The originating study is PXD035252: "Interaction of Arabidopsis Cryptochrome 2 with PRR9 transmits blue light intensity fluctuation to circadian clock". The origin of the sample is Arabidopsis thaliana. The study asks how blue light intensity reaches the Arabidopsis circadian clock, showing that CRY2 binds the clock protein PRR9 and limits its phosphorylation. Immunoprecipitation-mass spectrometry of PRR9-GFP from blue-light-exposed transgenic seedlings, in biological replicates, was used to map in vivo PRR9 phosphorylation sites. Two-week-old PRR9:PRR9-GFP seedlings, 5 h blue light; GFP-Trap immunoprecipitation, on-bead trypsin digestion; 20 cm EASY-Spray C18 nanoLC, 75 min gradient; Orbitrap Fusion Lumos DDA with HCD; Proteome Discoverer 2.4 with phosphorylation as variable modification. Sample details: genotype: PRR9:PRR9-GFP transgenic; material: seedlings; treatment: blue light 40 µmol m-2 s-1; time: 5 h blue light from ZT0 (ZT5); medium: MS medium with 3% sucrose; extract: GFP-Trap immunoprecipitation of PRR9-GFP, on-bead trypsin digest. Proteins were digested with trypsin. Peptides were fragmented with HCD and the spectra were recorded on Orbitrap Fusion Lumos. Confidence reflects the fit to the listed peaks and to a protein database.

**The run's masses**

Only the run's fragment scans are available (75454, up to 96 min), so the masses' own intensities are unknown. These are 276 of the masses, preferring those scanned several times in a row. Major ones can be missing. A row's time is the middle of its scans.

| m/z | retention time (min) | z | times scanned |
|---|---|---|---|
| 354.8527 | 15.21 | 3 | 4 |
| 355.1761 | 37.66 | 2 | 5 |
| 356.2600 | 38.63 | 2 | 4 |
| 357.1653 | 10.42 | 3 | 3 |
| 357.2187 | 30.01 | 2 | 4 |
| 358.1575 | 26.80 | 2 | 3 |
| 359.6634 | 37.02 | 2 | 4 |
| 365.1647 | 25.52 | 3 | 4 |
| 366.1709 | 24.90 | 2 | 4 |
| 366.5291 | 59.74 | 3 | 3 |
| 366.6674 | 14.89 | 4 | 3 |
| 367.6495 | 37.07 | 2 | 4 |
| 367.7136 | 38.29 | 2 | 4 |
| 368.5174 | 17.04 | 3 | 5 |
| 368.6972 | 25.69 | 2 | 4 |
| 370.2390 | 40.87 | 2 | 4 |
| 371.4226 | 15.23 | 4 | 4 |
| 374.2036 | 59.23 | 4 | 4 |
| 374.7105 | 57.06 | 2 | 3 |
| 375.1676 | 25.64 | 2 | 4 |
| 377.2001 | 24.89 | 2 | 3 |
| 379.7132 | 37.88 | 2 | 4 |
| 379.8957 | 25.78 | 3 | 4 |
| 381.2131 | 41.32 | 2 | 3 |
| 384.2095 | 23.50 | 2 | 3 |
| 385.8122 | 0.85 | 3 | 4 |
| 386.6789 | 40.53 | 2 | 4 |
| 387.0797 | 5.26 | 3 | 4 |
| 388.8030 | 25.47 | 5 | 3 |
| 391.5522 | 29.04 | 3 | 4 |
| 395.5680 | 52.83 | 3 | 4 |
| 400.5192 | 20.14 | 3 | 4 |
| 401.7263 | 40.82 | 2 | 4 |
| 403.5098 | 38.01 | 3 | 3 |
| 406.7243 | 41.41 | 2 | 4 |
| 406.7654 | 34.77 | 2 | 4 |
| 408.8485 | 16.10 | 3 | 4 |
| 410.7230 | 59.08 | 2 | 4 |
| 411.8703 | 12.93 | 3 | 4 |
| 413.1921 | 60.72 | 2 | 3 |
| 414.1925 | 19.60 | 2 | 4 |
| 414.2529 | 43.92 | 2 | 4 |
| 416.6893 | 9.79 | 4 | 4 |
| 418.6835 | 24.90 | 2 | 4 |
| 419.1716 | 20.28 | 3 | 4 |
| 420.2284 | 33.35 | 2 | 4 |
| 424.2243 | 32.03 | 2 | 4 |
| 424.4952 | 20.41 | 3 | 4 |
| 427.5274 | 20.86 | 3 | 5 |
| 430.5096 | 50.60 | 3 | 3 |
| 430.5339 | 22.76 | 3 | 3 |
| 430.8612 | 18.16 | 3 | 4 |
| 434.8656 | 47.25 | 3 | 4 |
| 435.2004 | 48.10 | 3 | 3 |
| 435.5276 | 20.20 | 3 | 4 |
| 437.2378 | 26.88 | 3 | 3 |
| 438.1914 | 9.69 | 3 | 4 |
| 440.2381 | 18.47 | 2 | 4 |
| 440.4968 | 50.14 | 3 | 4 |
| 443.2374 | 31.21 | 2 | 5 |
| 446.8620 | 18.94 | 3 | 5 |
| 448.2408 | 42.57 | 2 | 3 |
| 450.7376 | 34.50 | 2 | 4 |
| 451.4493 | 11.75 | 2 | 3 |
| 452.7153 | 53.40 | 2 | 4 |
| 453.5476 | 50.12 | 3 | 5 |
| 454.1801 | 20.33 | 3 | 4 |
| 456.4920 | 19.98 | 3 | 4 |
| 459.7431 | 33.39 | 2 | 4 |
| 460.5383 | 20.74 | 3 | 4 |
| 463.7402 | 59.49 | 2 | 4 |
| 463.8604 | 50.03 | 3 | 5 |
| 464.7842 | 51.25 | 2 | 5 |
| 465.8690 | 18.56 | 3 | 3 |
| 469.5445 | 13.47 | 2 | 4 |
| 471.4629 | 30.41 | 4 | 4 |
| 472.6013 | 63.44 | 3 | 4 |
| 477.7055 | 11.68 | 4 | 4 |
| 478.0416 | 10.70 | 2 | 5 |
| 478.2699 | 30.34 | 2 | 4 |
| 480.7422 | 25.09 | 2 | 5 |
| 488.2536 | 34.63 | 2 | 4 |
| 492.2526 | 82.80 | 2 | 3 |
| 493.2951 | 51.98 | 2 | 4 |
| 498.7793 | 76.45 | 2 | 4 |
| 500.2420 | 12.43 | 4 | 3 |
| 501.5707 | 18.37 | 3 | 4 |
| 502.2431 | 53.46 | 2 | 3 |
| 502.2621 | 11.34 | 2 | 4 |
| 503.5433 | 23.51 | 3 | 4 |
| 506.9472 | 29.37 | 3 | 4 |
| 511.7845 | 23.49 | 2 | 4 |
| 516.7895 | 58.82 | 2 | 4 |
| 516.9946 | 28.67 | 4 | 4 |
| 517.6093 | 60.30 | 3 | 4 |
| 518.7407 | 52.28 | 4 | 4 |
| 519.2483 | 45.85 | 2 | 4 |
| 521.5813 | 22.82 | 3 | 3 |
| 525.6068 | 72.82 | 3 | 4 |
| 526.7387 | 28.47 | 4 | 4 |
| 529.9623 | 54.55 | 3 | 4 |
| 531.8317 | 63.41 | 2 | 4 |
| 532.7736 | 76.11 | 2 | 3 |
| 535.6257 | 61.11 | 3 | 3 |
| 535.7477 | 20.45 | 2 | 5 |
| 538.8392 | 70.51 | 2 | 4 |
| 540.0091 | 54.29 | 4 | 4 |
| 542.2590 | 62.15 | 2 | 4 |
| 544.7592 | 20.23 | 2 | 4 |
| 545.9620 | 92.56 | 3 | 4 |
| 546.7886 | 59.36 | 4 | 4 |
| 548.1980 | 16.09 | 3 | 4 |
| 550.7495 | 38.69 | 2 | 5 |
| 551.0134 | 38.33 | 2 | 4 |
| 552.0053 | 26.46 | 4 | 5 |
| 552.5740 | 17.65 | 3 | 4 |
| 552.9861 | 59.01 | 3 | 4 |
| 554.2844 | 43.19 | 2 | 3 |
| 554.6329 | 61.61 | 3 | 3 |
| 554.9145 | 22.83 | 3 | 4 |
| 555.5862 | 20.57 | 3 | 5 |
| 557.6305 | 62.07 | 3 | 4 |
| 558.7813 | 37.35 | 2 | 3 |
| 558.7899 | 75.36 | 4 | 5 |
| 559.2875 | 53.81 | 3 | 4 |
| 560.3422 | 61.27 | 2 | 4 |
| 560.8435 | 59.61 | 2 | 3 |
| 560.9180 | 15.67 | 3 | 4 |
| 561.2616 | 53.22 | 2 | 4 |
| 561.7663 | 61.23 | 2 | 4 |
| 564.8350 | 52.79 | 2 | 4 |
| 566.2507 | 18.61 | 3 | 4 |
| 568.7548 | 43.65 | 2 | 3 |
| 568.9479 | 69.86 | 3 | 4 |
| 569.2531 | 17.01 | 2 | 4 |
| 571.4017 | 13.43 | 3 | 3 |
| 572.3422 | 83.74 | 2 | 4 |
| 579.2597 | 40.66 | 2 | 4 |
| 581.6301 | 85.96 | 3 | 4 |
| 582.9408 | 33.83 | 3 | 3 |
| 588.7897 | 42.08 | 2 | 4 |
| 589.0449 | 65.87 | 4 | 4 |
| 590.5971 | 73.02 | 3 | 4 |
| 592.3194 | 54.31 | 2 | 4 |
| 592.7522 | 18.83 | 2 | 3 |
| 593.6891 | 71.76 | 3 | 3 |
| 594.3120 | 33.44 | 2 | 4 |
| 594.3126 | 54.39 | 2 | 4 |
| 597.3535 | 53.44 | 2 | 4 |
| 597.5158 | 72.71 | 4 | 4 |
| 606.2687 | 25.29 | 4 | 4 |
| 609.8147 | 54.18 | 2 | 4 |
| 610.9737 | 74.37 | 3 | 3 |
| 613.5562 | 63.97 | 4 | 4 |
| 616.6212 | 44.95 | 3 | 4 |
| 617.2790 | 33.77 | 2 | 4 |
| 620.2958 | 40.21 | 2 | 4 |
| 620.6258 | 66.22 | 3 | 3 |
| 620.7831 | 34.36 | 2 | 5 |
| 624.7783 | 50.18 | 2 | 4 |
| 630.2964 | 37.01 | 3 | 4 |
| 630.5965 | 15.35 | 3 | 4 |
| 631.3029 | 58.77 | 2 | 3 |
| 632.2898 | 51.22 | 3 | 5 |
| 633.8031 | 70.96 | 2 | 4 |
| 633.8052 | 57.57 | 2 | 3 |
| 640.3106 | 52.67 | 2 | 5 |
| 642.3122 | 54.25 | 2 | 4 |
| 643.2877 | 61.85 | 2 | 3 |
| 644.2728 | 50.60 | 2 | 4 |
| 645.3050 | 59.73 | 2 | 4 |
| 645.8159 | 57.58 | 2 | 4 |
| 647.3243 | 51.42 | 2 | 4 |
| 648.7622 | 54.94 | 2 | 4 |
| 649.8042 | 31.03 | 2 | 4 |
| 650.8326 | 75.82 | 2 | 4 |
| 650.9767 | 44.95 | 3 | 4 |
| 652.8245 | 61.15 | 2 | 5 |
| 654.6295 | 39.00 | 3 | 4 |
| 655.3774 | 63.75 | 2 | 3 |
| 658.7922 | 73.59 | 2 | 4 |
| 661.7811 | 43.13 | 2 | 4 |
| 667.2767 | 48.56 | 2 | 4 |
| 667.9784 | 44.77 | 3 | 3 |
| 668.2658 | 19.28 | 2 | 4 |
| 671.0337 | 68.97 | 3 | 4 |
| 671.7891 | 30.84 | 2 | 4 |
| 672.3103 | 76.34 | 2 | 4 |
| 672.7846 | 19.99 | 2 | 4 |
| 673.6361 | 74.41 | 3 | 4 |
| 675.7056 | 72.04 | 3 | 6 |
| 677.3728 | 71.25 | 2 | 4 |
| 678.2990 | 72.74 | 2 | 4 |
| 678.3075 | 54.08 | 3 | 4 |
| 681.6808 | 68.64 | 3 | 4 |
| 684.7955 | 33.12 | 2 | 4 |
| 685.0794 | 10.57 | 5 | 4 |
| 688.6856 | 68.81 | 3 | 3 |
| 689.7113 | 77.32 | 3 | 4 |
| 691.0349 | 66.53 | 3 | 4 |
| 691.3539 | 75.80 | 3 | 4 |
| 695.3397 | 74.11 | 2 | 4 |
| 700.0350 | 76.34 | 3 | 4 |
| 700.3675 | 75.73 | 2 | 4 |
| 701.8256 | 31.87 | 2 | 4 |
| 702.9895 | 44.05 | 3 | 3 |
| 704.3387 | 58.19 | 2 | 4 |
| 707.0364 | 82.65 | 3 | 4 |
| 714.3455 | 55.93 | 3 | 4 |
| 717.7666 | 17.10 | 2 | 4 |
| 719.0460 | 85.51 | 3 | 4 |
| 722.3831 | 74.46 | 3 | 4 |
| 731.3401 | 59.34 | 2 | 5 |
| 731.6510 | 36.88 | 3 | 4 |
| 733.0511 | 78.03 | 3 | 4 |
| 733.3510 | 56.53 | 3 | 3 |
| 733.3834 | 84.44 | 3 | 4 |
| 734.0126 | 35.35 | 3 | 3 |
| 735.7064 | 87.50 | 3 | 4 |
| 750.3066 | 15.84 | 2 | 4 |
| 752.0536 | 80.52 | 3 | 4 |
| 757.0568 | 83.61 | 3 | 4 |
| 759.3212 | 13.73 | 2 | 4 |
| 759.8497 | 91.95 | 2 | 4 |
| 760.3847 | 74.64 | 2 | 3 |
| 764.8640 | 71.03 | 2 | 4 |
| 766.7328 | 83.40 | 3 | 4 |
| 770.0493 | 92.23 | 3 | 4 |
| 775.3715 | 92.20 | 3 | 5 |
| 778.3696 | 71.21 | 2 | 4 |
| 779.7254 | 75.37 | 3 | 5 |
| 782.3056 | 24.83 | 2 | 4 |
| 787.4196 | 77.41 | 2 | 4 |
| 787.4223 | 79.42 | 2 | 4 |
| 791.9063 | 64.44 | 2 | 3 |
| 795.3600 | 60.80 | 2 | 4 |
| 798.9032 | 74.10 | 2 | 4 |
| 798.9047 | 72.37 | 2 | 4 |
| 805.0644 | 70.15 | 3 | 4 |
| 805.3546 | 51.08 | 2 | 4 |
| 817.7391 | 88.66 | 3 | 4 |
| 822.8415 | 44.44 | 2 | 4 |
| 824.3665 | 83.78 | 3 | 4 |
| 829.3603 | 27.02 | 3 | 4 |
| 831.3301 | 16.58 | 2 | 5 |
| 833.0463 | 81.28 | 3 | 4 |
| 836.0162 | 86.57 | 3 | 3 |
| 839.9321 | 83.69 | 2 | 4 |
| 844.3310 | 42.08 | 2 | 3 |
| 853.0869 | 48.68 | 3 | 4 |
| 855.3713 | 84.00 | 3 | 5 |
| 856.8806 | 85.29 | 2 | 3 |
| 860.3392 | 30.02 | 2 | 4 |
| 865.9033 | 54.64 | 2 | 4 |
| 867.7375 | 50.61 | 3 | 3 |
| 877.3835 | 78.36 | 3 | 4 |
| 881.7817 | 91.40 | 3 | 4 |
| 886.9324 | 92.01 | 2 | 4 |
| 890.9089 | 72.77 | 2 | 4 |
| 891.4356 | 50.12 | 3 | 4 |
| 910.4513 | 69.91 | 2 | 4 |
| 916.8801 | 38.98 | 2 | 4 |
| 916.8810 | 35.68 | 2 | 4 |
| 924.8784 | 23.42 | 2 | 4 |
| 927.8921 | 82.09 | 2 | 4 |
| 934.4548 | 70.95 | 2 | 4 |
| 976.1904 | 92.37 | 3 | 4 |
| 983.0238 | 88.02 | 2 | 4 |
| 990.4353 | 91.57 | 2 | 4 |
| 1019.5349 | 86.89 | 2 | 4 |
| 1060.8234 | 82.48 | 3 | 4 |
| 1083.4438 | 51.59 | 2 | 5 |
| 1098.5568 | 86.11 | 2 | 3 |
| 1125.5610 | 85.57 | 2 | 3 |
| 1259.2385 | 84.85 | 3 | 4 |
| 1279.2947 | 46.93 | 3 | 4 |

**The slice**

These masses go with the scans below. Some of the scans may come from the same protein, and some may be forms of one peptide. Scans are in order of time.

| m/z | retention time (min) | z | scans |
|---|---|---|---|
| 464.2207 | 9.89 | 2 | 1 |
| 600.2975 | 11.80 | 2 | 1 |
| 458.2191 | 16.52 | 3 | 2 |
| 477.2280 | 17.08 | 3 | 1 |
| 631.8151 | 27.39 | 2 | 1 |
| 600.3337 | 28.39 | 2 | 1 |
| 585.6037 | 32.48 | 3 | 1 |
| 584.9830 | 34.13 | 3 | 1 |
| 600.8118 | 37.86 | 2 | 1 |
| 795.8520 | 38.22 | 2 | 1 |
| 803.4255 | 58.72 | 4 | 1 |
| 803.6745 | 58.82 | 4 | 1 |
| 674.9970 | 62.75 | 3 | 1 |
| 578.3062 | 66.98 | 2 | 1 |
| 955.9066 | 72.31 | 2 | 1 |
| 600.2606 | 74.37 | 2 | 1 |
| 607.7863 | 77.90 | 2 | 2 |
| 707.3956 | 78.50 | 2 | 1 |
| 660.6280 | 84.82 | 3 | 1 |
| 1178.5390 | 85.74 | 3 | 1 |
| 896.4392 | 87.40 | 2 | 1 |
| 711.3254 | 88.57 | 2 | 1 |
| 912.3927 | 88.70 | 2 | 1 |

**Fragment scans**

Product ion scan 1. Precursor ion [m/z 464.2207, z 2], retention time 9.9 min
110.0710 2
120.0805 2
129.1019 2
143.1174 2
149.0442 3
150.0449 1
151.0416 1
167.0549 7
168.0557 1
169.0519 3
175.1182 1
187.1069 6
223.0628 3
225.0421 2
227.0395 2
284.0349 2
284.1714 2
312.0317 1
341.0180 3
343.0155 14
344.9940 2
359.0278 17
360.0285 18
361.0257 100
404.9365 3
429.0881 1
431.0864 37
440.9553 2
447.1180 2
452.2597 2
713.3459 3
Peak identities: 284.1714 is y2 +HK, 452.2597 is y4 +PA, 713.3459 is y6 +C(+57.02)T, 129.1019 is y1-H2O, 187.1069 is a2, 110.0710 is immonium H
First choice: DVC(+57.02)TPAHK
Probability: 0.90
Protein: Beta-D-xylosidase 1 (BXL1, Q9FGY1)

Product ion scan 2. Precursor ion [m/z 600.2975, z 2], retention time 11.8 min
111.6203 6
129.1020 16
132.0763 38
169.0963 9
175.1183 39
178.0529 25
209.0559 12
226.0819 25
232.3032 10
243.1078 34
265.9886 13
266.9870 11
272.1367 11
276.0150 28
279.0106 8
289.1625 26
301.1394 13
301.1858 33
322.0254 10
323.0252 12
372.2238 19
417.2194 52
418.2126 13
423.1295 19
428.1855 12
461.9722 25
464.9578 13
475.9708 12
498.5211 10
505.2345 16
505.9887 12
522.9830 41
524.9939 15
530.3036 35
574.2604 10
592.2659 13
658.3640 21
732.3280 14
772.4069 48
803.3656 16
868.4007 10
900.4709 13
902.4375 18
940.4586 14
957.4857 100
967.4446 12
Peak identities: 175.1183 is y1 +R, 289.1625 is y2 +N, 417.2194 is y3 +Q, 530.3036 is y4 +I, 658.3640 is y5 +Q, 772.4069 is y6 +N, 900.4709 is y7 +Q, 957.4857 is y8 +G, 243.1078 is b2 +NQ, 428.1855 is b4 +GQ, 940.4586 is y8-NH3, 226.0819 is b2-NH3, 272.1367 is a3
First choice: NQGQNQIQNR
Probability: 0.99
Protein: hypothetical protein (At1g13190, A0A178WEB9)

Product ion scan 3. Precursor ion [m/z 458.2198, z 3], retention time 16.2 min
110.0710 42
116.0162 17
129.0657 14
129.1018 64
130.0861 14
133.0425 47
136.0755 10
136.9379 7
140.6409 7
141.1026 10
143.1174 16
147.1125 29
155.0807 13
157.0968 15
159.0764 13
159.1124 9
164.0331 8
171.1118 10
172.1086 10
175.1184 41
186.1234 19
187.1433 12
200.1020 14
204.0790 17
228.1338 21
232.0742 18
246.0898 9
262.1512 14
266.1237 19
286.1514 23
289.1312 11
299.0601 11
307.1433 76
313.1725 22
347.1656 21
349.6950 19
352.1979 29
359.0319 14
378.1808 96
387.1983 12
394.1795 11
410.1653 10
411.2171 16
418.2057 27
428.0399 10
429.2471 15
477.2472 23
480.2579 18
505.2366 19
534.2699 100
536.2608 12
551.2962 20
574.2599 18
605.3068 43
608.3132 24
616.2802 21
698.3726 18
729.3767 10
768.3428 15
Peak identities: 147.1125 is y1 +K, 307.1433 is y2 +C(+57.02), 378.1808 is y3 +A, 477.2472 is y4 +V, 534.2699 is y5 +G, 605.3068 is y6 +A, 352.1979 is b3 +TLH, 480.2579 is b4 +Q, 551.2962 is b5 +A, 608.3132 is b6 +G, 768.3428 is b7 +C(+57.02), 129.1018 is y1-H2O, 130.0861 is y1-NH3, 289.1312 is y2-H2O, 187.1433 is a2, 129.0657 is internal-AG, 143.1174 is internal-VA-CO, 157.0968 is internal-GV, 171.1118 is internal-VA, 172.1086 is internal-QA-CO, 200.1020 is internal-QA, 204.0790 is internal-C(+57.02)A-CO, 228.1338 is internal-AGV, 232.0742 is internal-C(+57.02)A, 266.1237 is internal-HQ, 110.0710 is immonium H, 133.0425 is immonium C(cam)
First choice: TLHQAGC(+57.02)AGVAC(+57.02)K
Probability: 0.99
Protein: Beta-D-xylosidase 1 (BXL1, Q9FGY1)

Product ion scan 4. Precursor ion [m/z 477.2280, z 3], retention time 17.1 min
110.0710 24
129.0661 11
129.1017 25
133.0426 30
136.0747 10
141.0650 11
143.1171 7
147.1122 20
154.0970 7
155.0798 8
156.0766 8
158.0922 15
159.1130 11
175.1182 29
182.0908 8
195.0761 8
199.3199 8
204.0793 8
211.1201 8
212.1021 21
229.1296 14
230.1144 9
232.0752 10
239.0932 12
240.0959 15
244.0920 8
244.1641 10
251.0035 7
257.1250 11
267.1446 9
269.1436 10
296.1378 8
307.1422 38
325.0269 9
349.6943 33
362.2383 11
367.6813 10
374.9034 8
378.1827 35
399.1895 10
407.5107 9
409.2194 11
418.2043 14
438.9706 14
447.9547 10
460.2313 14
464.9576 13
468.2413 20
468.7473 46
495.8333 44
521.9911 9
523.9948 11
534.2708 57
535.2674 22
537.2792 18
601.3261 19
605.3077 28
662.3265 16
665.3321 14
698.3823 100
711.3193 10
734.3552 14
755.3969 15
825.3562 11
Relative to scan 3, this peptide measures about 57.02 Da heavier. Recurring here: that scan's y1, y2, y3, y5 and y6. Moved by the same mass: that scan's b3 to 409.2194, b4 to 537.2792, b6 to 665.3321, b7 to 825.3562.
Peak identities: 147.1122 is y1 +K, 307.1422 is y2 +C(+57.02), 378.1827 is y3 +A, 534.2708 is y5 +GV, 605.3077 is y6 +A, 409.2194 is b3 +(+57.02)-TLH, 537.2792 is b4 +Q, 269.1436 is b4 2+, 665.3321 is b6 +AG, 825.3562 is b7 +C(+57.02), 129.1017 is y1-H2O, 460.2313 is y4-NH3, 244.1641 is a2, 257.1250 is internal-QAG, 110.0710 is immonium H, 133.0426 is immonium C(cam)
First choice: (+57.02)-TLHQAGC(+57.02)AGVAC(+57.02)K
Probability: 0.60
Also possible: TLH(+57.02)QAGC(+57.02)AGVAC(+57.02)K 0.15
Protein: Beta-D-xylosidase 1 (BXL1, Q9FGY1), if the peptide is right

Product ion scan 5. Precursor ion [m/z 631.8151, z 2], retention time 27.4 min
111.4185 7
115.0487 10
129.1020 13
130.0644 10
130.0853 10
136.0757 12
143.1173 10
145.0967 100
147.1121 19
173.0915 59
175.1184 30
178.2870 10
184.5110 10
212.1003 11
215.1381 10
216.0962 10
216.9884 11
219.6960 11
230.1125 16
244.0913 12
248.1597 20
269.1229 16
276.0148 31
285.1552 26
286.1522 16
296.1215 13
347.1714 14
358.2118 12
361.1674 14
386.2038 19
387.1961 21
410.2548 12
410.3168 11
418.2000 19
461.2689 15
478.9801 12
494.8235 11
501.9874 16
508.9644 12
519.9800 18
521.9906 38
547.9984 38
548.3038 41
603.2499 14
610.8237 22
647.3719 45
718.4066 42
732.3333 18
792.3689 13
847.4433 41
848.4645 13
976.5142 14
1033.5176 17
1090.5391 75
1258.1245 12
Peak identities: 147.1121 is y1 +K, 248.1597 is y2 +T, 461.2689 is y4 +NV, 548.3038 is y5 +S, 647.3719 is y6 +V, 718.4066 is y7 +A, 847.4433 is y8 +E, 1033.5176 is y10 +GE, 1090.5391 is y11 +G, 173.0915 is b2 +TA, 230.1125 is b3 +G, 129.1020 is y1-H2O, 130.0853 is y1-NH3, 212.1003 is b3-H2O, 269.1229 is b4-H2O, 145.0967 is a2, 115.0487 is internal-GG, 244.0913 is internal-GGE
First choice: TAGGEEAVSNVTK
Probability: 0.99
Protein: non-specific serine/threonine protein kinase (At3g23310, Q9LW66)

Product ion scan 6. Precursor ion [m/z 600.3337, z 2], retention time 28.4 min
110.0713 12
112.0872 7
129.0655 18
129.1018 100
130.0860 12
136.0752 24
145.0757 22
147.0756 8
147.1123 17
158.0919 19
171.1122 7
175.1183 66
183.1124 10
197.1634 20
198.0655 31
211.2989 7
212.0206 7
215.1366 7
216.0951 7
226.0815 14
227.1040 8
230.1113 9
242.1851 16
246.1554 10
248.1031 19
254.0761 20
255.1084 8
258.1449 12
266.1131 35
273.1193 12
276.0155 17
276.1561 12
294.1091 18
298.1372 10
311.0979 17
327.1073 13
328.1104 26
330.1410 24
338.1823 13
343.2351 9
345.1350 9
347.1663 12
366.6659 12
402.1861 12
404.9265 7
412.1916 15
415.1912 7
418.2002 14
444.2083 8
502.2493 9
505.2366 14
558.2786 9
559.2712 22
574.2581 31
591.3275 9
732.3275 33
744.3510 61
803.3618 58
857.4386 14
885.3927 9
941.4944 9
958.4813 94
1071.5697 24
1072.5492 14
Peak identities: 147.1123 is y1 +K, 276.1561 is y2 +E, 502.2493 is y4 +PE, 559.2712 is y5 +G, 744.3510 is y7 +GQ, 857.4386 is y8 +I, 958.4813 is y9 +T, 1071.5697 is y10 +I, 242.1851 is b2 +KI, 343.2351 is b3 +T, 129.1018 is y1-H2O, 130.0860 is y1-NH3, 258.1449 is y2-H2O, 591.3275 is precursor-H2O 2+
First choice: KITIGQGPEEK
Probability: 0.99
Protein: Formate--tetrahydrofolate ligase (THFS, Q9SPK5)

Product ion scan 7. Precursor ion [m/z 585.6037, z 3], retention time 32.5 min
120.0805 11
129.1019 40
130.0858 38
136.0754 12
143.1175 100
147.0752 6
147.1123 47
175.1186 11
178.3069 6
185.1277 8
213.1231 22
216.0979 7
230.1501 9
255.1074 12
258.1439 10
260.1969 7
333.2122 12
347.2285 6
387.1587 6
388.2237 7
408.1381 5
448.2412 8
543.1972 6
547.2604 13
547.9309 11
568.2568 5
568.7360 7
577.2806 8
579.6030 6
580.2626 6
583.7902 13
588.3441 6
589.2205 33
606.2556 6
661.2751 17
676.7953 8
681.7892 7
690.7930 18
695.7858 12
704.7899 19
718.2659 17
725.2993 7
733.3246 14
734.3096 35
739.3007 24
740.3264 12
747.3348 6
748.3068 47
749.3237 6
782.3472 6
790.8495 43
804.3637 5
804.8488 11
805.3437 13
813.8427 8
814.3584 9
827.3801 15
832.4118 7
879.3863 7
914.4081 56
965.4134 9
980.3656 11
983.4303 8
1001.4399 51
Peak identities: 147.1123 is y1 +K, 260.1969 is y2 +L, 347.2285 is y3 +S, 388.2237 is y7 2+, 583.7902 is y10 2+ +EFD, 547.2604 is y14 3+, 387.1587 is b3 +DRD, 589.2205 is b5 +SD, 718.2659 is b6 +E, 980.3656 is b8 +FD, 568.7360 is b9 2+ +R, 661.2751 is b11 2+ +GQ, 704.7899 is b12 2+ +S, 748.3068 is b13 2+ +S, 804.8488 is b14 2+ +L, 129.1019 is y1-H2O, 130.0858 is y1-NH3, 733.3246 is y13-H2O 2+, 255.1074 is b2-NH3, 695.7858 is b12-H2O 2+, 739.3007 is b13-H2O 2+, 579.6030 is precursor-H2O 3+, 120.0805 is immonium F, 805.3437 is b14 2+ isotope
First choice: DRDSDEFDRGQSSLK
Probability: 0.99
Protein: hypothetical protein (At1g13190, A0A178WEB9)

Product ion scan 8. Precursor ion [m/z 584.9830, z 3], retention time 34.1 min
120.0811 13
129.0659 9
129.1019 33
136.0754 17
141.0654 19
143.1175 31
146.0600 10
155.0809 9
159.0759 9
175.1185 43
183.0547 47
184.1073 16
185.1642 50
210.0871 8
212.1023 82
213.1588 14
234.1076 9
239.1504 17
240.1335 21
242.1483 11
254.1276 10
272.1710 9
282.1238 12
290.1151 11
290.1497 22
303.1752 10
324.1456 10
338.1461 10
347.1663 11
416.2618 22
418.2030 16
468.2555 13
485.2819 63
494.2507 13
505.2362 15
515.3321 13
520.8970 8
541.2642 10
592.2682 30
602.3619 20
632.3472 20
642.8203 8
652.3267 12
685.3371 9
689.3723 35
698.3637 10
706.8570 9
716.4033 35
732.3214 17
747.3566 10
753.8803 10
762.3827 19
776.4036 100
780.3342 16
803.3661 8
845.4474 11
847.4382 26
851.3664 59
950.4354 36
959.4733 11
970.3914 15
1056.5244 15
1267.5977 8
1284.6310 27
Peak identities: 175.1185 is y1 +R, 303.1752 is y2 +Q, 416.2618 is y3 +L, 515.3321 is y4 +V, 602.3619 is y5 +S, 716.4033 is y6 +N, 845.4474 is y7 +E, 959.4733 is y8 +N, 1284.6310 is y11 +PNN, 642.8203 is y11 2+, 706.8570 is y12 2+ +K, 213.1588 is b2 +VL, 1056.5244 is y9-NH3, 1267.5977 is y11-NH3, 698.3637 is y12-NH3 2+, 762.3827 is y13-NH3 2+, 185.1642 is a2, 468.2555 is internal-QKPN
First choice: VLQKPNNNENSVLQR
Probability: 0.99
Protein: hypothetical protein (AT9943_LOCUS659, A0A7G2DSW7)

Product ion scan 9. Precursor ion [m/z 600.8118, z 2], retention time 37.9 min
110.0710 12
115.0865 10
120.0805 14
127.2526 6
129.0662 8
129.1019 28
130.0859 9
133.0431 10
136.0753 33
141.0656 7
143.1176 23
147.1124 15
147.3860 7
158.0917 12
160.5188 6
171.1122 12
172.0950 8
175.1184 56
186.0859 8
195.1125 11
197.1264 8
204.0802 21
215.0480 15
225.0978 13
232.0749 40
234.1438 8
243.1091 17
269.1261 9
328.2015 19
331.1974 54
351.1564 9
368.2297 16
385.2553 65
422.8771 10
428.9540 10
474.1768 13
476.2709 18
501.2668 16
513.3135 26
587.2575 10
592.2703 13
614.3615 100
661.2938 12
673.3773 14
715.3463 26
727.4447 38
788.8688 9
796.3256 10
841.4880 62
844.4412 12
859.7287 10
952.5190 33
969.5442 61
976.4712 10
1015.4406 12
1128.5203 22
Peak identities: 175.1184 is y1 +R, 385.2553 is y3 +PL, 513.3135 is y4 +Q, 614.3615 is y5 +T, 727.4447 is y6 +I, 841.4880 is y7 +N, 969.5442 is y8 +Q, 232.0749 is b2 +AC(+57.02), 474.1768 is b4 +QN, 587.2575 is b5 +I, 158.0917 is y1-NH3, 368.2297 is y3-NH3, 952.5190 is y8-NH3, 476.2709 is y8-H2O 2+, 204.0802 is a2, 243.1091 is internal-QN, 133.0431 is immonium C(cam)
First choice: AC(+57.02)QNITQPLR
Probability: 0.99
Protein: Formate--tetrahydrofolate ligase (THFS, Q9SPK5)

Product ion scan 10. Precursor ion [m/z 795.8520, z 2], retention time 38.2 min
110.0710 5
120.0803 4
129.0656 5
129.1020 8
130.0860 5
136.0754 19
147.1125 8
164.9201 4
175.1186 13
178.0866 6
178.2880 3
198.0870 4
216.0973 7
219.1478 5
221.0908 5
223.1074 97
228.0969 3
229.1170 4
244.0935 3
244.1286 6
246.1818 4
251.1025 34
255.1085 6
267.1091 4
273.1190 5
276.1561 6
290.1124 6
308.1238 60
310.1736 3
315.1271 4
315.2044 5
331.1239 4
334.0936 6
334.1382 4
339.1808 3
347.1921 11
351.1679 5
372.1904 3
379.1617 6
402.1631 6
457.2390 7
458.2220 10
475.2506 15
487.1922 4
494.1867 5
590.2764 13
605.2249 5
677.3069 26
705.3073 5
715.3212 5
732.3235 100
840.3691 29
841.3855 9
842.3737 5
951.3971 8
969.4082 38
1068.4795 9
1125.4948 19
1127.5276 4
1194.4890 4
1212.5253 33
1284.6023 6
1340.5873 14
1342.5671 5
Peak identities: 147.1125 is y1 +K, 276.1561 is y2 +E, 347.1921 is y3 +A, 475.2506 is y4 +Q, 590.2764 is y5 +D, 677.3069 is y6 +S, 840.3691 is y7 +Y, 969.4082 is y8 +E, 1068.4795 is y9 +V, 1125.4948 is y10 +G, 1212.5253 is y11 +S, 1340.5873 is y13 +GA, 251.1025 is b2 +SY, 308.1238 is b3 +G, 379.1617 is b4 +A, 129.1020 is y1-H2O, 130.0860 is y1-NH3, 457.2390 is y4-H2O, 458.2220 is y4-NH3, 951.3971 is y8-H2O, 290.1124 is b3-H2O, 223.1074 is a2, 351.1679 is a4, 129.0656 is internal-GA, 198.0870 is internal-GAS-H2O, 216.0973 is internal-GAS, 221.0908 is internal-YG, 229.1170 is internal-VE, 244.0935 is internal-DQ, 244.1286 is internal-SGV, 273.1190 is internal-GASG, 315.1271 is internal-DQA, 331.1239 is internal-SDQ, 402.1631 is internal-SDQA, 494.1867 is internal-YSDQ, 136.0754 is immonium Y
First choice: SYGASGVEYSDQAEK
Probability: 0.99
Protein: Formate--tetrahydrofolate ligase (THFS, Q9SPK5)

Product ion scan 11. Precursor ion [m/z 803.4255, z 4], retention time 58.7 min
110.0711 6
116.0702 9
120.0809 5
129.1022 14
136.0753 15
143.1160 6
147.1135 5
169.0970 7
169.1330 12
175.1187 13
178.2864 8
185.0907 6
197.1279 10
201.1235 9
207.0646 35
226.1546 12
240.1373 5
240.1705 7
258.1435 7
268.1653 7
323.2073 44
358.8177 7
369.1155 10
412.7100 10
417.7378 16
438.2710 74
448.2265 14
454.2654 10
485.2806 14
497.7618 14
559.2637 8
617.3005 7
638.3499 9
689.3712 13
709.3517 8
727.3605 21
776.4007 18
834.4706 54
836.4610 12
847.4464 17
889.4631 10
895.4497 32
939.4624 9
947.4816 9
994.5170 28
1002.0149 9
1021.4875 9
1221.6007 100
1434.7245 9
Peak identities: 116.0702 is y1 +P, 438.2710 is y4 +PPK, 638.3499 is y6 +AE, 834.4706 is y8 +PV, 417.7378 is y8 2+, 258.1435 is b2 +KE, 559.2637 is b5 +EAT, 727.3605 is b7 +PA, 412.7100 is b8 2+ +P, 895.4497 is b9 +A, 448.2265 is b9 2+, 994.5170 is b10 +V, 497.7618 is b10 2+, 1002.0149 is b19 2+, 226.1546 is y2-H2O, 323.2073 is y3-H2O, 240.1373 is b2-H2O, 185.0907 is b3-H2O 2+, 709.3517 is b7-H2O, 169.0970 is internal-PA, 169.1330 is internal-PV-CO, 197.1279 is internal-PV, 268.1653 is internal-PAV, 454.2654 is internal-PVKE
First choice: KEEATPAPAVVETPVKEPETTTAPVAEPPKP
Probability: 0.90
Protein: hypothetical protein (AT9943_LOCUS16157, A0A7G2F429)

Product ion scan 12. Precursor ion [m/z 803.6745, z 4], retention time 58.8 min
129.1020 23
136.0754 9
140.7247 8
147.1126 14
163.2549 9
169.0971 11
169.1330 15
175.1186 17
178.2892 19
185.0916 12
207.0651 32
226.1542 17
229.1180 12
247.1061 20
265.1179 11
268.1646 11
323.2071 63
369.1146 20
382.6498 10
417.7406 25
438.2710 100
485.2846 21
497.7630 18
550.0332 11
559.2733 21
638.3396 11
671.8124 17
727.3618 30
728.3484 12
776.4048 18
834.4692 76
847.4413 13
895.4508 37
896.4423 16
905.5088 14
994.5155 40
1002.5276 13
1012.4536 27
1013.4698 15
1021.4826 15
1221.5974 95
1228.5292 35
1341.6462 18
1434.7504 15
Peak identities: 438.2710 is y4, 834.4692 is y8, 417.7406 is y8 2+, 905.5088 is y9 +A, 1434.7504 is y14, 559.2733 is b5, 727.3618 is b7 +PA, 895.4508 is b9 +PA, 994.5155 is b10 +V, 497.7630 is b10 2+, 226.1542 is y2-H2O, 323.2071 is y3-H2O, 185.0916 is b3-H2O 2+, 268.1646 is internal-PAV
First choice: KEEATPAPAVVETPVKEPETTTAPVAEPPKP via the M+1 peak
Probability: 0.90
Protein: hypothetical protein (AT9943_LOCUS16157, A0A7G2F429)

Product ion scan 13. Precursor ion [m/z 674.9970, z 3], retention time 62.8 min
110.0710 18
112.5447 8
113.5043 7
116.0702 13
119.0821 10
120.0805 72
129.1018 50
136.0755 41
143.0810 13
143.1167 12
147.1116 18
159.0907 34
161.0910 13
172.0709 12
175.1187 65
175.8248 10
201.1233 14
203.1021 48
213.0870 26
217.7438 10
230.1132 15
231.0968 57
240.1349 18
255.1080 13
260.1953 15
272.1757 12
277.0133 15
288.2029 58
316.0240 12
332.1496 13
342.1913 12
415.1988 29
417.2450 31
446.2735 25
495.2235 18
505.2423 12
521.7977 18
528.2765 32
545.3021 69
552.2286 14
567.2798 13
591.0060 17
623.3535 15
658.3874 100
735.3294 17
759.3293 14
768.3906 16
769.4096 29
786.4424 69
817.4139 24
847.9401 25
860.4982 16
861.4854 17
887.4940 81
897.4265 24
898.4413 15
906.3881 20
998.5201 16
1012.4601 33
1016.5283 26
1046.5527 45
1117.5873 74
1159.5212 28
Peak identities: 175.1187 is y1 +R, 288.2029 is y2 +L, 417.2450 is y3 +E, 545.3021 is y4 +Q, 658.3874 is y5 +L, 786.4424 is y6 +Q, 887.4940 is y7 +T, 1016.5283 is y8 +E, 1117.5873 is y9 +T, 172.0709 is b2 +NG, 759.3293 is b8, 906.3881 is b9 +F, 528.2765 is y4-NH3, 769.4096 is y6-NH3, 998.5201 is y8-H2O, 255.1080 is b3-H2O, 495.2235 is b10-H2O 2+, 203.1021 is internal-TE-CO, 213.0870 is internal-TE-H2O, 230.1132 is internal-TQ, 231.0968 is internal-TE, 120.0805 is immonium F
First choice: NGTEKDGGFTETQLQELR
Probability: 0.99
Protein: Serine/threonine-protein kinase STN7, chloroplastic (STN7, Q9S713)

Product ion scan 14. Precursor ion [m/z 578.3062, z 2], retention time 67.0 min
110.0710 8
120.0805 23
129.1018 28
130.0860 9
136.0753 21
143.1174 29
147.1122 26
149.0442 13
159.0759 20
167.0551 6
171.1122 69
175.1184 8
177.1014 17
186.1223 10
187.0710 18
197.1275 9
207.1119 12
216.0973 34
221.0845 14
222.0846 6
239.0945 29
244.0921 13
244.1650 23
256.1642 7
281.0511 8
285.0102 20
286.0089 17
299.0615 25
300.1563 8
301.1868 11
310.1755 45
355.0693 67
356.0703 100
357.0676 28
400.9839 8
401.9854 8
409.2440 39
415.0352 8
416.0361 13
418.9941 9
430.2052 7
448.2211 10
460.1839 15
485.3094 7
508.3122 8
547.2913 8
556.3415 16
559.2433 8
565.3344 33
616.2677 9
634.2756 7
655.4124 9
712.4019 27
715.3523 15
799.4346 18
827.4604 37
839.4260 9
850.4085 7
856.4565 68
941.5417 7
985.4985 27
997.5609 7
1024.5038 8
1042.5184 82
Peak identities: 147.1122 is y1 +K, 310.1755 is y2 +Y, 409.2440 is y3 +V, 508.3122 is y4 +V, 565.3344 is y5 +G, 712.4019 is y6 +F, 799.4346 is y7 +S, 856.4565 is y8 +G, 985.4985 is y9 +E, 1042.5184 is y10 +G, 171.1122 is b2 +LG, 300.1563 is b3 +E, 129.1018 is y1-H2O, 130.0860 is y1-NH3, 839.4260 is y8-NH3, 1024.5038 is y10-H2O, 143.1174 is a2, 159.0759 is internal-GE-CO, 187.0710 is internal-GE, 244.0921 is internal-GEG, 256.1642 is internal-GVV, 120.0805 is immonium F, 136.0753 is immonium Y
First choice: LGEGSFGVVYK
Probability: 0.99
Protein: Serine/threonine-protein kinase STN7, chloroplastic (STN7, Q9S713)

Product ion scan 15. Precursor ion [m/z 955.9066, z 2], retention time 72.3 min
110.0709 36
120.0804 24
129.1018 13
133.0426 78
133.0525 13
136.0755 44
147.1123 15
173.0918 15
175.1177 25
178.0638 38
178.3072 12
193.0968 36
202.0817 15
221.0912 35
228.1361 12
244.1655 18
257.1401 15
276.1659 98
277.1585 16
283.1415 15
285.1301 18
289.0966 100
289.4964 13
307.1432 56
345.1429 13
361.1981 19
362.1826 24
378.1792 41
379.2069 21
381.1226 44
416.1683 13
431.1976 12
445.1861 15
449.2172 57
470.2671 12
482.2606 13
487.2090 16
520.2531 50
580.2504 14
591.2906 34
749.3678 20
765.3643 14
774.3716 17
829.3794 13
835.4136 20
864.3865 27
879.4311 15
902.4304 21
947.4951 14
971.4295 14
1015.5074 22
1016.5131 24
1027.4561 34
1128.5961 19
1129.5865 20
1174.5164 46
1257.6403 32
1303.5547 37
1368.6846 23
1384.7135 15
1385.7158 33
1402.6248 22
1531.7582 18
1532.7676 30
Peak identities: 147.1123 is y1 +K, 307.1432 is y2 +C(+57.02), 378.1792 is y3 +A, 449.2172 is y4 +A, 520.2531 is y5 +A, 591.2906 is y6 +A, 864.3865 is y9 +DSA, 1027.4561 is y10 +Y, 1174.5164 is y11 +F, 1303.5547 is y12 +E, 1402.6248 is y13 +V, 221.0912 is b2 +GY, 381.1226 is b3 +C(+57.02), 129.1018 is y1-H2O, 193.0968 is a2, 120.0804 is immonium F, 133.0426 is immonium C(cam), 136.0755 is immonium Y
First choice: GYC(+57.02)QVEFYDSAAAAAC(+57.02)K
Probability: 0.99
Protein: hypothetical protein (At1g13190, A0A178WEB9)

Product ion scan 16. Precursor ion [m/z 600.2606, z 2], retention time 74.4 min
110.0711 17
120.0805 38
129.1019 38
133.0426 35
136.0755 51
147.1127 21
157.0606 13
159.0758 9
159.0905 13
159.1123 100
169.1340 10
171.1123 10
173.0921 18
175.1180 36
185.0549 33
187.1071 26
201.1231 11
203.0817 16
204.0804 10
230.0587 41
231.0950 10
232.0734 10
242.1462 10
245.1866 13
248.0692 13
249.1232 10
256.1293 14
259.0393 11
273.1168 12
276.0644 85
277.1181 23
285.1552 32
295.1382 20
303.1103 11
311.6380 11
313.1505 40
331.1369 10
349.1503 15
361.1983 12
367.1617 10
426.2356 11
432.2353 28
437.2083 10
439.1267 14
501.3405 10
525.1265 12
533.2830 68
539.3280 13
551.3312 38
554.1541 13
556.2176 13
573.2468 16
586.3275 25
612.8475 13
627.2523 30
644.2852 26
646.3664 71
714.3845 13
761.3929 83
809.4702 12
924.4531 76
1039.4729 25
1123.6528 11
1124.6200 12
Peak identities: 175.1180 is y1 +R, 361.1983 is y2 +W, 432.2353 is y3 +A, 533.2830 is y4 +T, 646.3664 is y5 +L, 761.3929 is y6 +D, 924.4531 is y7 +Y, 1039.4729 is y8 +D, 276.0644 is b2 +C(+57.02)D, 439.1267 is b3 +Y, 554.1541 is b4 +D, 133.0426 is a1, 248.0692 is a2, 136.0755 is immonium Y, 159.0905 is immonium W
First choice: C(+57.02)DYDLTAWR
Probability: 0.99
Protein: Serine/threonine-protein kinase STN7, chloroplastic (STN7, Q9S713)

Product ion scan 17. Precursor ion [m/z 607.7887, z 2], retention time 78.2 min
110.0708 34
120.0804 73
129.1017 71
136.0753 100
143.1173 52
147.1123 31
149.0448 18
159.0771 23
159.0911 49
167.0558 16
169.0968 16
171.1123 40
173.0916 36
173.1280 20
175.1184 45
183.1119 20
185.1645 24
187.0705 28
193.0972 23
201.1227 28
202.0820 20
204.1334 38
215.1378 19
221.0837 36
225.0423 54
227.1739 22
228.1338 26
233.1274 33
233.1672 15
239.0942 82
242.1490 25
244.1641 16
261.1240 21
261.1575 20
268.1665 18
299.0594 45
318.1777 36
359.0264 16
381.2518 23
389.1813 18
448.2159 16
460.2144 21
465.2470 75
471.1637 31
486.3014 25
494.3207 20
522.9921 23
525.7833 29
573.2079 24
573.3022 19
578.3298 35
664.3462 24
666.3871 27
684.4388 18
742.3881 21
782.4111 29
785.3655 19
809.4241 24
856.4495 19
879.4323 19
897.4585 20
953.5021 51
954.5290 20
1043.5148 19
Peak identities: 147.1123 is y1 +K, 204.1334 is y2 +G, 318.1777 is y3 +N, 465.2470 is y4 +F, 578.3298 is y5 +I, 782.4111 is y7 +GF, 187.0705 is b2 +EG, 129.1017 is y1-H2O, 448.2159 is y4-NH3, 879.4323 is y8-NH3, 471.1637 is b5-H2O, 159.0771 is a2, 120.0804 is immonium F
First choice: EGMNGFIFNGK via the M+1 peak
Probability: 0.99
Protein: hypothetical protein (At1g13190, A0A178WEB9)

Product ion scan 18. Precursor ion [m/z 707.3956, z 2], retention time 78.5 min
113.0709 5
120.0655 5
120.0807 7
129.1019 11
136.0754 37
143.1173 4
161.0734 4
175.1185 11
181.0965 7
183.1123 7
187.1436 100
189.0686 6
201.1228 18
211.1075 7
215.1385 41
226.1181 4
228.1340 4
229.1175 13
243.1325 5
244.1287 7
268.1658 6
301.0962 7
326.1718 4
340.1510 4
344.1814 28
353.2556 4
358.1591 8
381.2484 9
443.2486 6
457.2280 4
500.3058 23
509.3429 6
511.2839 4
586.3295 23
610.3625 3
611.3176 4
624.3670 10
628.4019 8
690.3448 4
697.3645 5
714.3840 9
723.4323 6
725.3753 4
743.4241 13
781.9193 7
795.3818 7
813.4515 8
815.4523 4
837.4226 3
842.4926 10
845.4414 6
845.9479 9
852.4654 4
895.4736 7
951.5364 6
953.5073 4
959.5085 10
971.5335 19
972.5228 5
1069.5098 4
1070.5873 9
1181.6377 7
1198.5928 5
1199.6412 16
Peak identities: 120.0655 is y1 +T, 500.3058 is y5, 628.4019 is y6 +K, 743.4241 is y7 +D, 842.4926 is y8 +V, 971.5335 is y9 +E, 1199.6412 is y11 +EV, 215.1385 is b2 +TI, 344.1814 is b3 +E, 443.2486 is b4 +V, 1181.6377 is b11, 326.1718 is b3-H2O, 187.1436 is a2, 201.1228 is internal-EV-CO, 211.1075 is internal-EV-H2O, 229.1175 is internal-EV, 243.1325 is internal-IE, 244.1287 is internal-DK, 268.1658 is internal-PLG, 340.1510 is internal-EVE-H2O, 358.1591 is internal-EVE, 381.2484 is internal-PLGL, 457.2280 is internal-EVEV
First choice: TIEVEVDKPLGLT
Probability: 0.99
Protein: Rubredoxin family protein (AN1_LOCUS22495, A0A5S9Y595)

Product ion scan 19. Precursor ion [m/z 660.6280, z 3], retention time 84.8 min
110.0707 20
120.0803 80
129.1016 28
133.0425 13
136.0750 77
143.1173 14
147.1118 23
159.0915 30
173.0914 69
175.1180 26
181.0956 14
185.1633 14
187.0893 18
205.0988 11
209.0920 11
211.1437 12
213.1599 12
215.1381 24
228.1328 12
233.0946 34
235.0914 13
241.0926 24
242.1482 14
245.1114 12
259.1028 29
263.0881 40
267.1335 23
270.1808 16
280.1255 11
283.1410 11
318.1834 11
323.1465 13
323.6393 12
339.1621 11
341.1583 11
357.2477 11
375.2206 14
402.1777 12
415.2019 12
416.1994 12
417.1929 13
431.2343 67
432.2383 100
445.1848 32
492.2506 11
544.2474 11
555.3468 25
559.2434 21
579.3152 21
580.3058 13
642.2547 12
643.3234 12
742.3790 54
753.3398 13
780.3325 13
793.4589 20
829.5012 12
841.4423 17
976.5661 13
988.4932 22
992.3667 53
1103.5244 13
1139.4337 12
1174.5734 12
Peak identities: 147.1118 is y1 +K, 375.2206 is y3 +LD, 579.3152 is y5 +GF, 742.3790 is y6 +Y, 841.4423 is y7 +V, 1103.5244 is y9 +DF, 1174.5734 is y10 +A, 559.2434 is b5, 280.1255 is b5 2+, 323.6393 is b6 2+ +S, 992.3667 is b9 +C(+57.02)AD, 1139.4337 is b10 +F, 129.1016 is y1-H2O, 245.1114 is y2-NH3, 241.0926 is internal-GNS-H2O, 259.1028 is internal-GNS, 318.1834 is internal-GFL, 120.0803 is immonium F, 133.0425 is immonium C(cam), 136.0750 is immonium Y
First choice: RAC(+57.02)GNSC(+57.02)ADFVYGFLDK
Probability: 0.99
Protein: Serine/threonine-protein kinase STN7, chloroplastic (STN7, Q9S713)

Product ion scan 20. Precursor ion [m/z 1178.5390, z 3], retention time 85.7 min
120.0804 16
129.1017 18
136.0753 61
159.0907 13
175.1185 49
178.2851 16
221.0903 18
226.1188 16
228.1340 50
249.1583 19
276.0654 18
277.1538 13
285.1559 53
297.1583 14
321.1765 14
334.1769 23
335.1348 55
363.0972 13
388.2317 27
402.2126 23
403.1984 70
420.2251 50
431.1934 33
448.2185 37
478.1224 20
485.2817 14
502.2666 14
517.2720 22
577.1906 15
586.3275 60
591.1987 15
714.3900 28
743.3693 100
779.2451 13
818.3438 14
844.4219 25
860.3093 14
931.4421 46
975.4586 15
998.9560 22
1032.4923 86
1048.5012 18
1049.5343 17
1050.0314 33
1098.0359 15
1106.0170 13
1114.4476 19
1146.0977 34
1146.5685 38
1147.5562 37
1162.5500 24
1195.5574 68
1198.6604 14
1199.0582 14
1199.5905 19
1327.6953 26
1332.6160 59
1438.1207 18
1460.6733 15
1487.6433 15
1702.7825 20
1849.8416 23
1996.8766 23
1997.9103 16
Peak identities: 175.1185 is y1 +R, 388.2317 is y4 +AAA, 517.2720 is y5 +E, 743.3693 is y7 +PE, 844.4219 is y8 +T, 931.4421 is y9 +S, 1032.4923 is y10 +T, 1195.5574 is y11 +Y, 1332.6160 is y12 +H, 1460.6733 is y13 +Q, 1702.7825 is y15 +NQ, 1849.8416 is y16 +F, 998.9560 is y17 2+ +F, 1048.5012 is y18 2+ +V, 1106.0170 is y19 2+ +D, 1199.0582 is y21 2+ +SV, 228.1340 is b2 +LN, 285.1559 is b3 +G, 448.2185 is b4 +Y, 431.1934 is b4-NH3, 420.2251 is a4, 221.0903 is internal-GY, 249.1583 is internal-YI-CO, 276.0654 is internal-DC(+57.02), 277.1538 is internal-YI, 334.1769 is internal-GYI, 335.1348 is internal-NGY, 363.0972 is internal-SDC(+57.02), 478.1224 is internal-SDC(+57.02)D, 120.0804 is immonium F, 136.0753 is immonium Y
First choice: LNGYIVSDC(+57.02)DSVDVFFNQQHYTSTPEEAAAR
Probability: 0.99
Protein: Beta-D-xylosidase 1 (BXL1, Q9FGY1)

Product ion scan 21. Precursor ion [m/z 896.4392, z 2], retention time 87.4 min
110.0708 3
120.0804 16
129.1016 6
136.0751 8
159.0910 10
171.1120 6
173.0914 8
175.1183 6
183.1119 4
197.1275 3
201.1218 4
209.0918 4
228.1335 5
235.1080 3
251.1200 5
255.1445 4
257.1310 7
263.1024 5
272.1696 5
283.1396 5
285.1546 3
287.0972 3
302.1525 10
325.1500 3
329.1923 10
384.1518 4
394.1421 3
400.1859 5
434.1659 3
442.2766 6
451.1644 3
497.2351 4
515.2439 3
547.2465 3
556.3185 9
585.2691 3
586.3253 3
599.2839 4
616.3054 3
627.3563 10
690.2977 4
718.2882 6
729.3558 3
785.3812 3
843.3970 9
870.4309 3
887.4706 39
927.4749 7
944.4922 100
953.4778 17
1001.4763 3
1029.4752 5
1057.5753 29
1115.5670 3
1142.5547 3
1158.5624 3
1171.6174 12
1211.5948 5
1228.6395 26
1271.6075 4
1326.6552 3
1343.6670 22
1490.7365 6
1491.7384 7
Peak identities: 175.1183 is y1 +R, 272.1696 is y2 +P, 329.1923 is y3 +G, 442.2766 is y4 +L, 556.3185 is y5 +N, 627.3563 is y6 +A, 887.4706 is y8 +PY, 944.4922 is y9 +G, 1057.5753 is y10 +L, 1171.6174 is y11 +N, 1228.6395 is y12 +G, 1343.6670 is y13 +D, 1490.7365 is y14 +F, 171.1120 is b2 +LG, 302.1525 is b3 +M, 255.1445 is y2-NH3, 718.2882 is b7-NH3, 228.1335 is internal-NL, 235.1080 is internal-YA, 263.1024 is internal-FD, 285.1546 is internal-GNL, 287.0972 is internal-DGN, 394.1421 is internal-MFD, 434.1659 is internal-FDGN, 451.1644 is internal-GMFD, 616.3054 is internal-PYANLG, 120.0804 is immonium F, 136.0751 is immonium Y, 1491.7384 is y14 isotope
First choice: LGMFDGNLGPYANLGPR
Probability: 0.90
Protein: Beta-D-xylosidase 1 (BXL1, Q9FGY1)

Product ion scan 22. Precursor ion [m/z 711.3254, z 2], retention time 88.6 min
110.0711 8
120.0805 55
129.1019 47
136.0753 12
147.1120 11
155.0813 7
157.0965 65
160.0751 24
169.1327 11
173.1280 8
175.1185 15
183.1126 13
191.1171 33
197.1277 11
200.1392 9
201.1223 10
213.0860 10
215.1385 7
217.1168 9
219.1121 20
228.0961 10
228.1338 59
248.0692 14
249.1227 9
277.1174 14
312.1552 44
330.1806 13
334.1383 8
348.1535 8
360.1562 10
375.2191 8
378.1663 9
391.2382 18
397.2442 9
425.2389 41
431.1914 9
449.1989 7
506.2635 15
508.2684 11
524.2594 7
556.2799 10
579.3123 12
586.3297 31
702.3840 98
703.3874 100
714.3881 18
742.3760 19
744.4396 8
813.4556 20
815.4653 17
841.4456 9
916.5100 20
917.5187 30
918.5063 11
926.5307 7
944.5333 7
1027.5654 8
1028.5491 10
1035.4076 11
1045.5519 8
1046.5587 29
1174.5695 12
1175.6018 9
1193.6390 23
Compared with scan 19, the neutral mass is about 558.23 Da lighter. Recurring here: that scan's y1, y3, y5, y6, y7 and y10.
Peak identities: 147.1120 is y1 +K, 375.2191 is y3 +LD, 579.3123 is y5 +GF, 742.3760 is y6 +Y, 841.4456 is y7 +V, 1174.5695 is y10 +ADF, 248.0692 is b2 +SC(+57.02), 129.1019 is y1-H2O, 120.0805 is immonium F, 136.0753 is immonium Y
First choice: SC(+57.02)ADFVYGFLDK
Probability: 0.80
Protein: Serine/threonine-protein kinase STN7, chloroplastic (STN7, Q9S713), if the peptide is right

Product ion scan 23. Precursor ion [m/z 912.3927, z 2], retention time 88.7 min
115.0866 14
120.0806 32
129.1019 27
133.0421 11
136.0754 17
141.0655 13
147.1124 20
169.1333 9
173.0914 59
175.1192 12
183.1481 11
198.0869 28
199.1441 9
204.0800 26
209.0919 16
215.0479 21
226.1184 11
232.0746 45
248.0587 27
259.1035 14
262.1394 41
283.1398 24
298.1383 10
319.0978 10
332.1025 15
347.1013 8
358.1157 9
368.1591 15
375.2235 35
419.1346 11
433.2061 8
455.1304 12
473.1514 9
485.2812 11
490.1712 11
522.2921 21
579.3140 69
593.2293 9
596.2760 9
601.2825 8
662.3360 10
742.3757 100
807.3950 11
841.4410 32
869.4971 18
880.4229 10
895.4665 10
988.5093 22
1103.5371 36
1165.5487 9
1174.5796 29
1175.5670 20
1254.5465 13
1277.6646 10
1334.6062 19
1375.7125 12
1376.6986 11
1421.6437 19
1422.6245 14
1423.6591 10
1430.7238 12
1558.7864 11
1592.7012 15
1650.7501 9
Against scan 19, the neutral mass is about 156.09 Da lighter. The peaks in common include that scan's y1, y3, y5, y6, y7, y9 and y10.
Peak identities: 147.1124 is y1 +K, 262.1394 is y2 +D, 375.2235 is y3 +L, 522.2921 is y4 +F, 579.3140 is y5 +G, 742.3757 is y6 +Y, 841.4410 is y7 +V, 988.5093 is y8 +F, 1103.5371 is y9 +D, 1174.5796 is y10 +A, 1334.6062 is y11 +C(+57.02), 1421.6437 is y12 +S, 1592.7012 is y14 +GN, 232.0746 is b2 +AC(+57.02), 490.1712 is b5 +GNS, 129.1019 is y1-H2O, 204.0800 is a2, 259.1035 is internal-GNS, 332.1025 is internal-C(+57.02)GN, 347.1013 is internal-C(+57.02)AD, 368.1591 is internal-YGF, 419.1346 is internal-C(+57.02)GNS, 433.2061 is internal-ADFV, 120.0806 is immonium F, 133.0421 is immonium C(cam), 136.0754 is immonium Y
First choice: AC(+57.02)GNSC(+57.02)ADFVYGFLDK
Probability: 0.99
Protein: Serine/threonine-protein kinase STN7, chloroplastic (STN7, Q9S713)

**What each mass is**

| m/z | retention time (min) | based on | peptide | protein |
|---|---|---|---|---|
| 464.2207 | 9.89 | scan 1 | DVC(+57.02)TPAHK | BXL1 |
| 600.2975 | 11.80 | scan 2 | NQGQNQIQNR | hypothetical protein (A0A178WEB9) |
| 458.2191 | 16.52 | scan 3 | TLHQAGC(+57.02)AGVAC(+57.02)K | BXL1 |
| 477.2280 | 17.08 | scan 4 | (+57.02)-TLHQAGC(+57.02)AGVAC(+57.02)K (uncertain) | BXL1, if the peptide is right |
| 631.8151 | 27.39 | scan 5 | TAGGEEAVSNVTK | non-specific serine/threonine protein kinase (Q9LW66) |
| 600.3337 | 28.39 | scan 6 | KITIGQGPEEK | THFS |
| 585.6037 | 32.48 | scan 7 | DRDSDEFDRGQSSLK | hypothetical protein (A0A178WEB9) |
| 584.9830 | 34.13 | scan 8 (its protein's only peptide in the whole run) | VLQKPNNNENSVLQR | hypothetical protein (A0A7G2DSW7) (rests on one peptide) |
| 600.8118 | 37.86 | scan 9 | AC(+57.02)QNITQPLR | THFS |
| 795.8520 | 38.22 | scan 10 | SYGASGVEYSDQAEK | THFS |
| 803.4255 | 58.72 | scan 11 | KEEATPAPAVVETPVKEPETTTAPVAEPPKP | hypothetical protein (A0A7G2F429) |
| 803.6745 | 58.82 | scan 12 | KEEATPAPAVVETPVKEPETTTAPVAEPPKP via the M+1 peak | hypothetical protein (A0A7G2F429) |
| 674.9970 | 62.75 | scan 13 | NGTEKDGGFTETQLQELR | STN7 |
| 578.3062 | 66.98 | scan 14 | LGEGSFGVVYK | STN7 |
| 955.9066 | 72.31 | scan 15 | GYC(+57.02)QVEFYDSAAAAAC(+57.02)K | hypothetical protein (A0A178WEB9) |
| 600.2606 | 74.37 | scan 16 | C(+57.02)DYDLTAWR | STN7 |
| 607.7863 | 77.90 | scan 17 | EGMNGFIFNGK via the M+1 peak | hypothetical protein (A0A178WEB9) |
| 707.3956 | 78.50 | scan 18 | TIEVEVDKPLGLT | Rubredoxin family protein (A0A5S9Y595) |
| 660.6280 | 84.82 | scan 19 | RAC(+57.02)GNSC(+57.02)ADFVYGFLDK | STN7 |
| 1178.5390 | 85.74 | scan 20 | LNGYIVSDC(+57.02)DSVDVFFNQQHYTSTPEEAAAR | BXL1 |
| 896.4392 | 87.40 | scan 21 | LGMFDGNLGPYANLGPR | BXL1 |
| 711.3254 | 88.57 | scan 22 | SC(+57.02)ADFVYGFLDK (uncertain) | STN7, if the peptide is right |
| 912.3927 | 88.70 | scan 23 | AC(+57.02)GNSC(+57.02)ADFVYGFLDK | STN7 |

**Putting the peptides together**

- Scans 1, 3, 20 and 21: 4 peptides of Beta-D-xylosidase 1 (BXL1, Q9FGY1). These scans cover residues 289-319, 365-389 and 457-469 of its 774 residues. Scan 4 may belong here too.
- Scans 2, 7, 15 and 17: 4 peptides of hypothetical protein (At1g13190, A0A178WEB9). These scans cover residues 244-271, 294-303 and 531-545 of its 573 residues.
- Scans 6, 9 and 10: 3 peptides of Formate--tetrahydrofolate ligase (THFS, Q9SPK5). These scans cover residues 242-252, 504-513 and 532-546 of its 634 residues.
- Scans 13, 14, 16, 19 and 23: 5 peptides of Serine/threonine-protein kinase STN7, chloroplastic (STN7, Q9S713). These scans cover residues 140-150, 185-201, 392-400 and 492-509 of its 562 residues. Scan 22 may belong here too.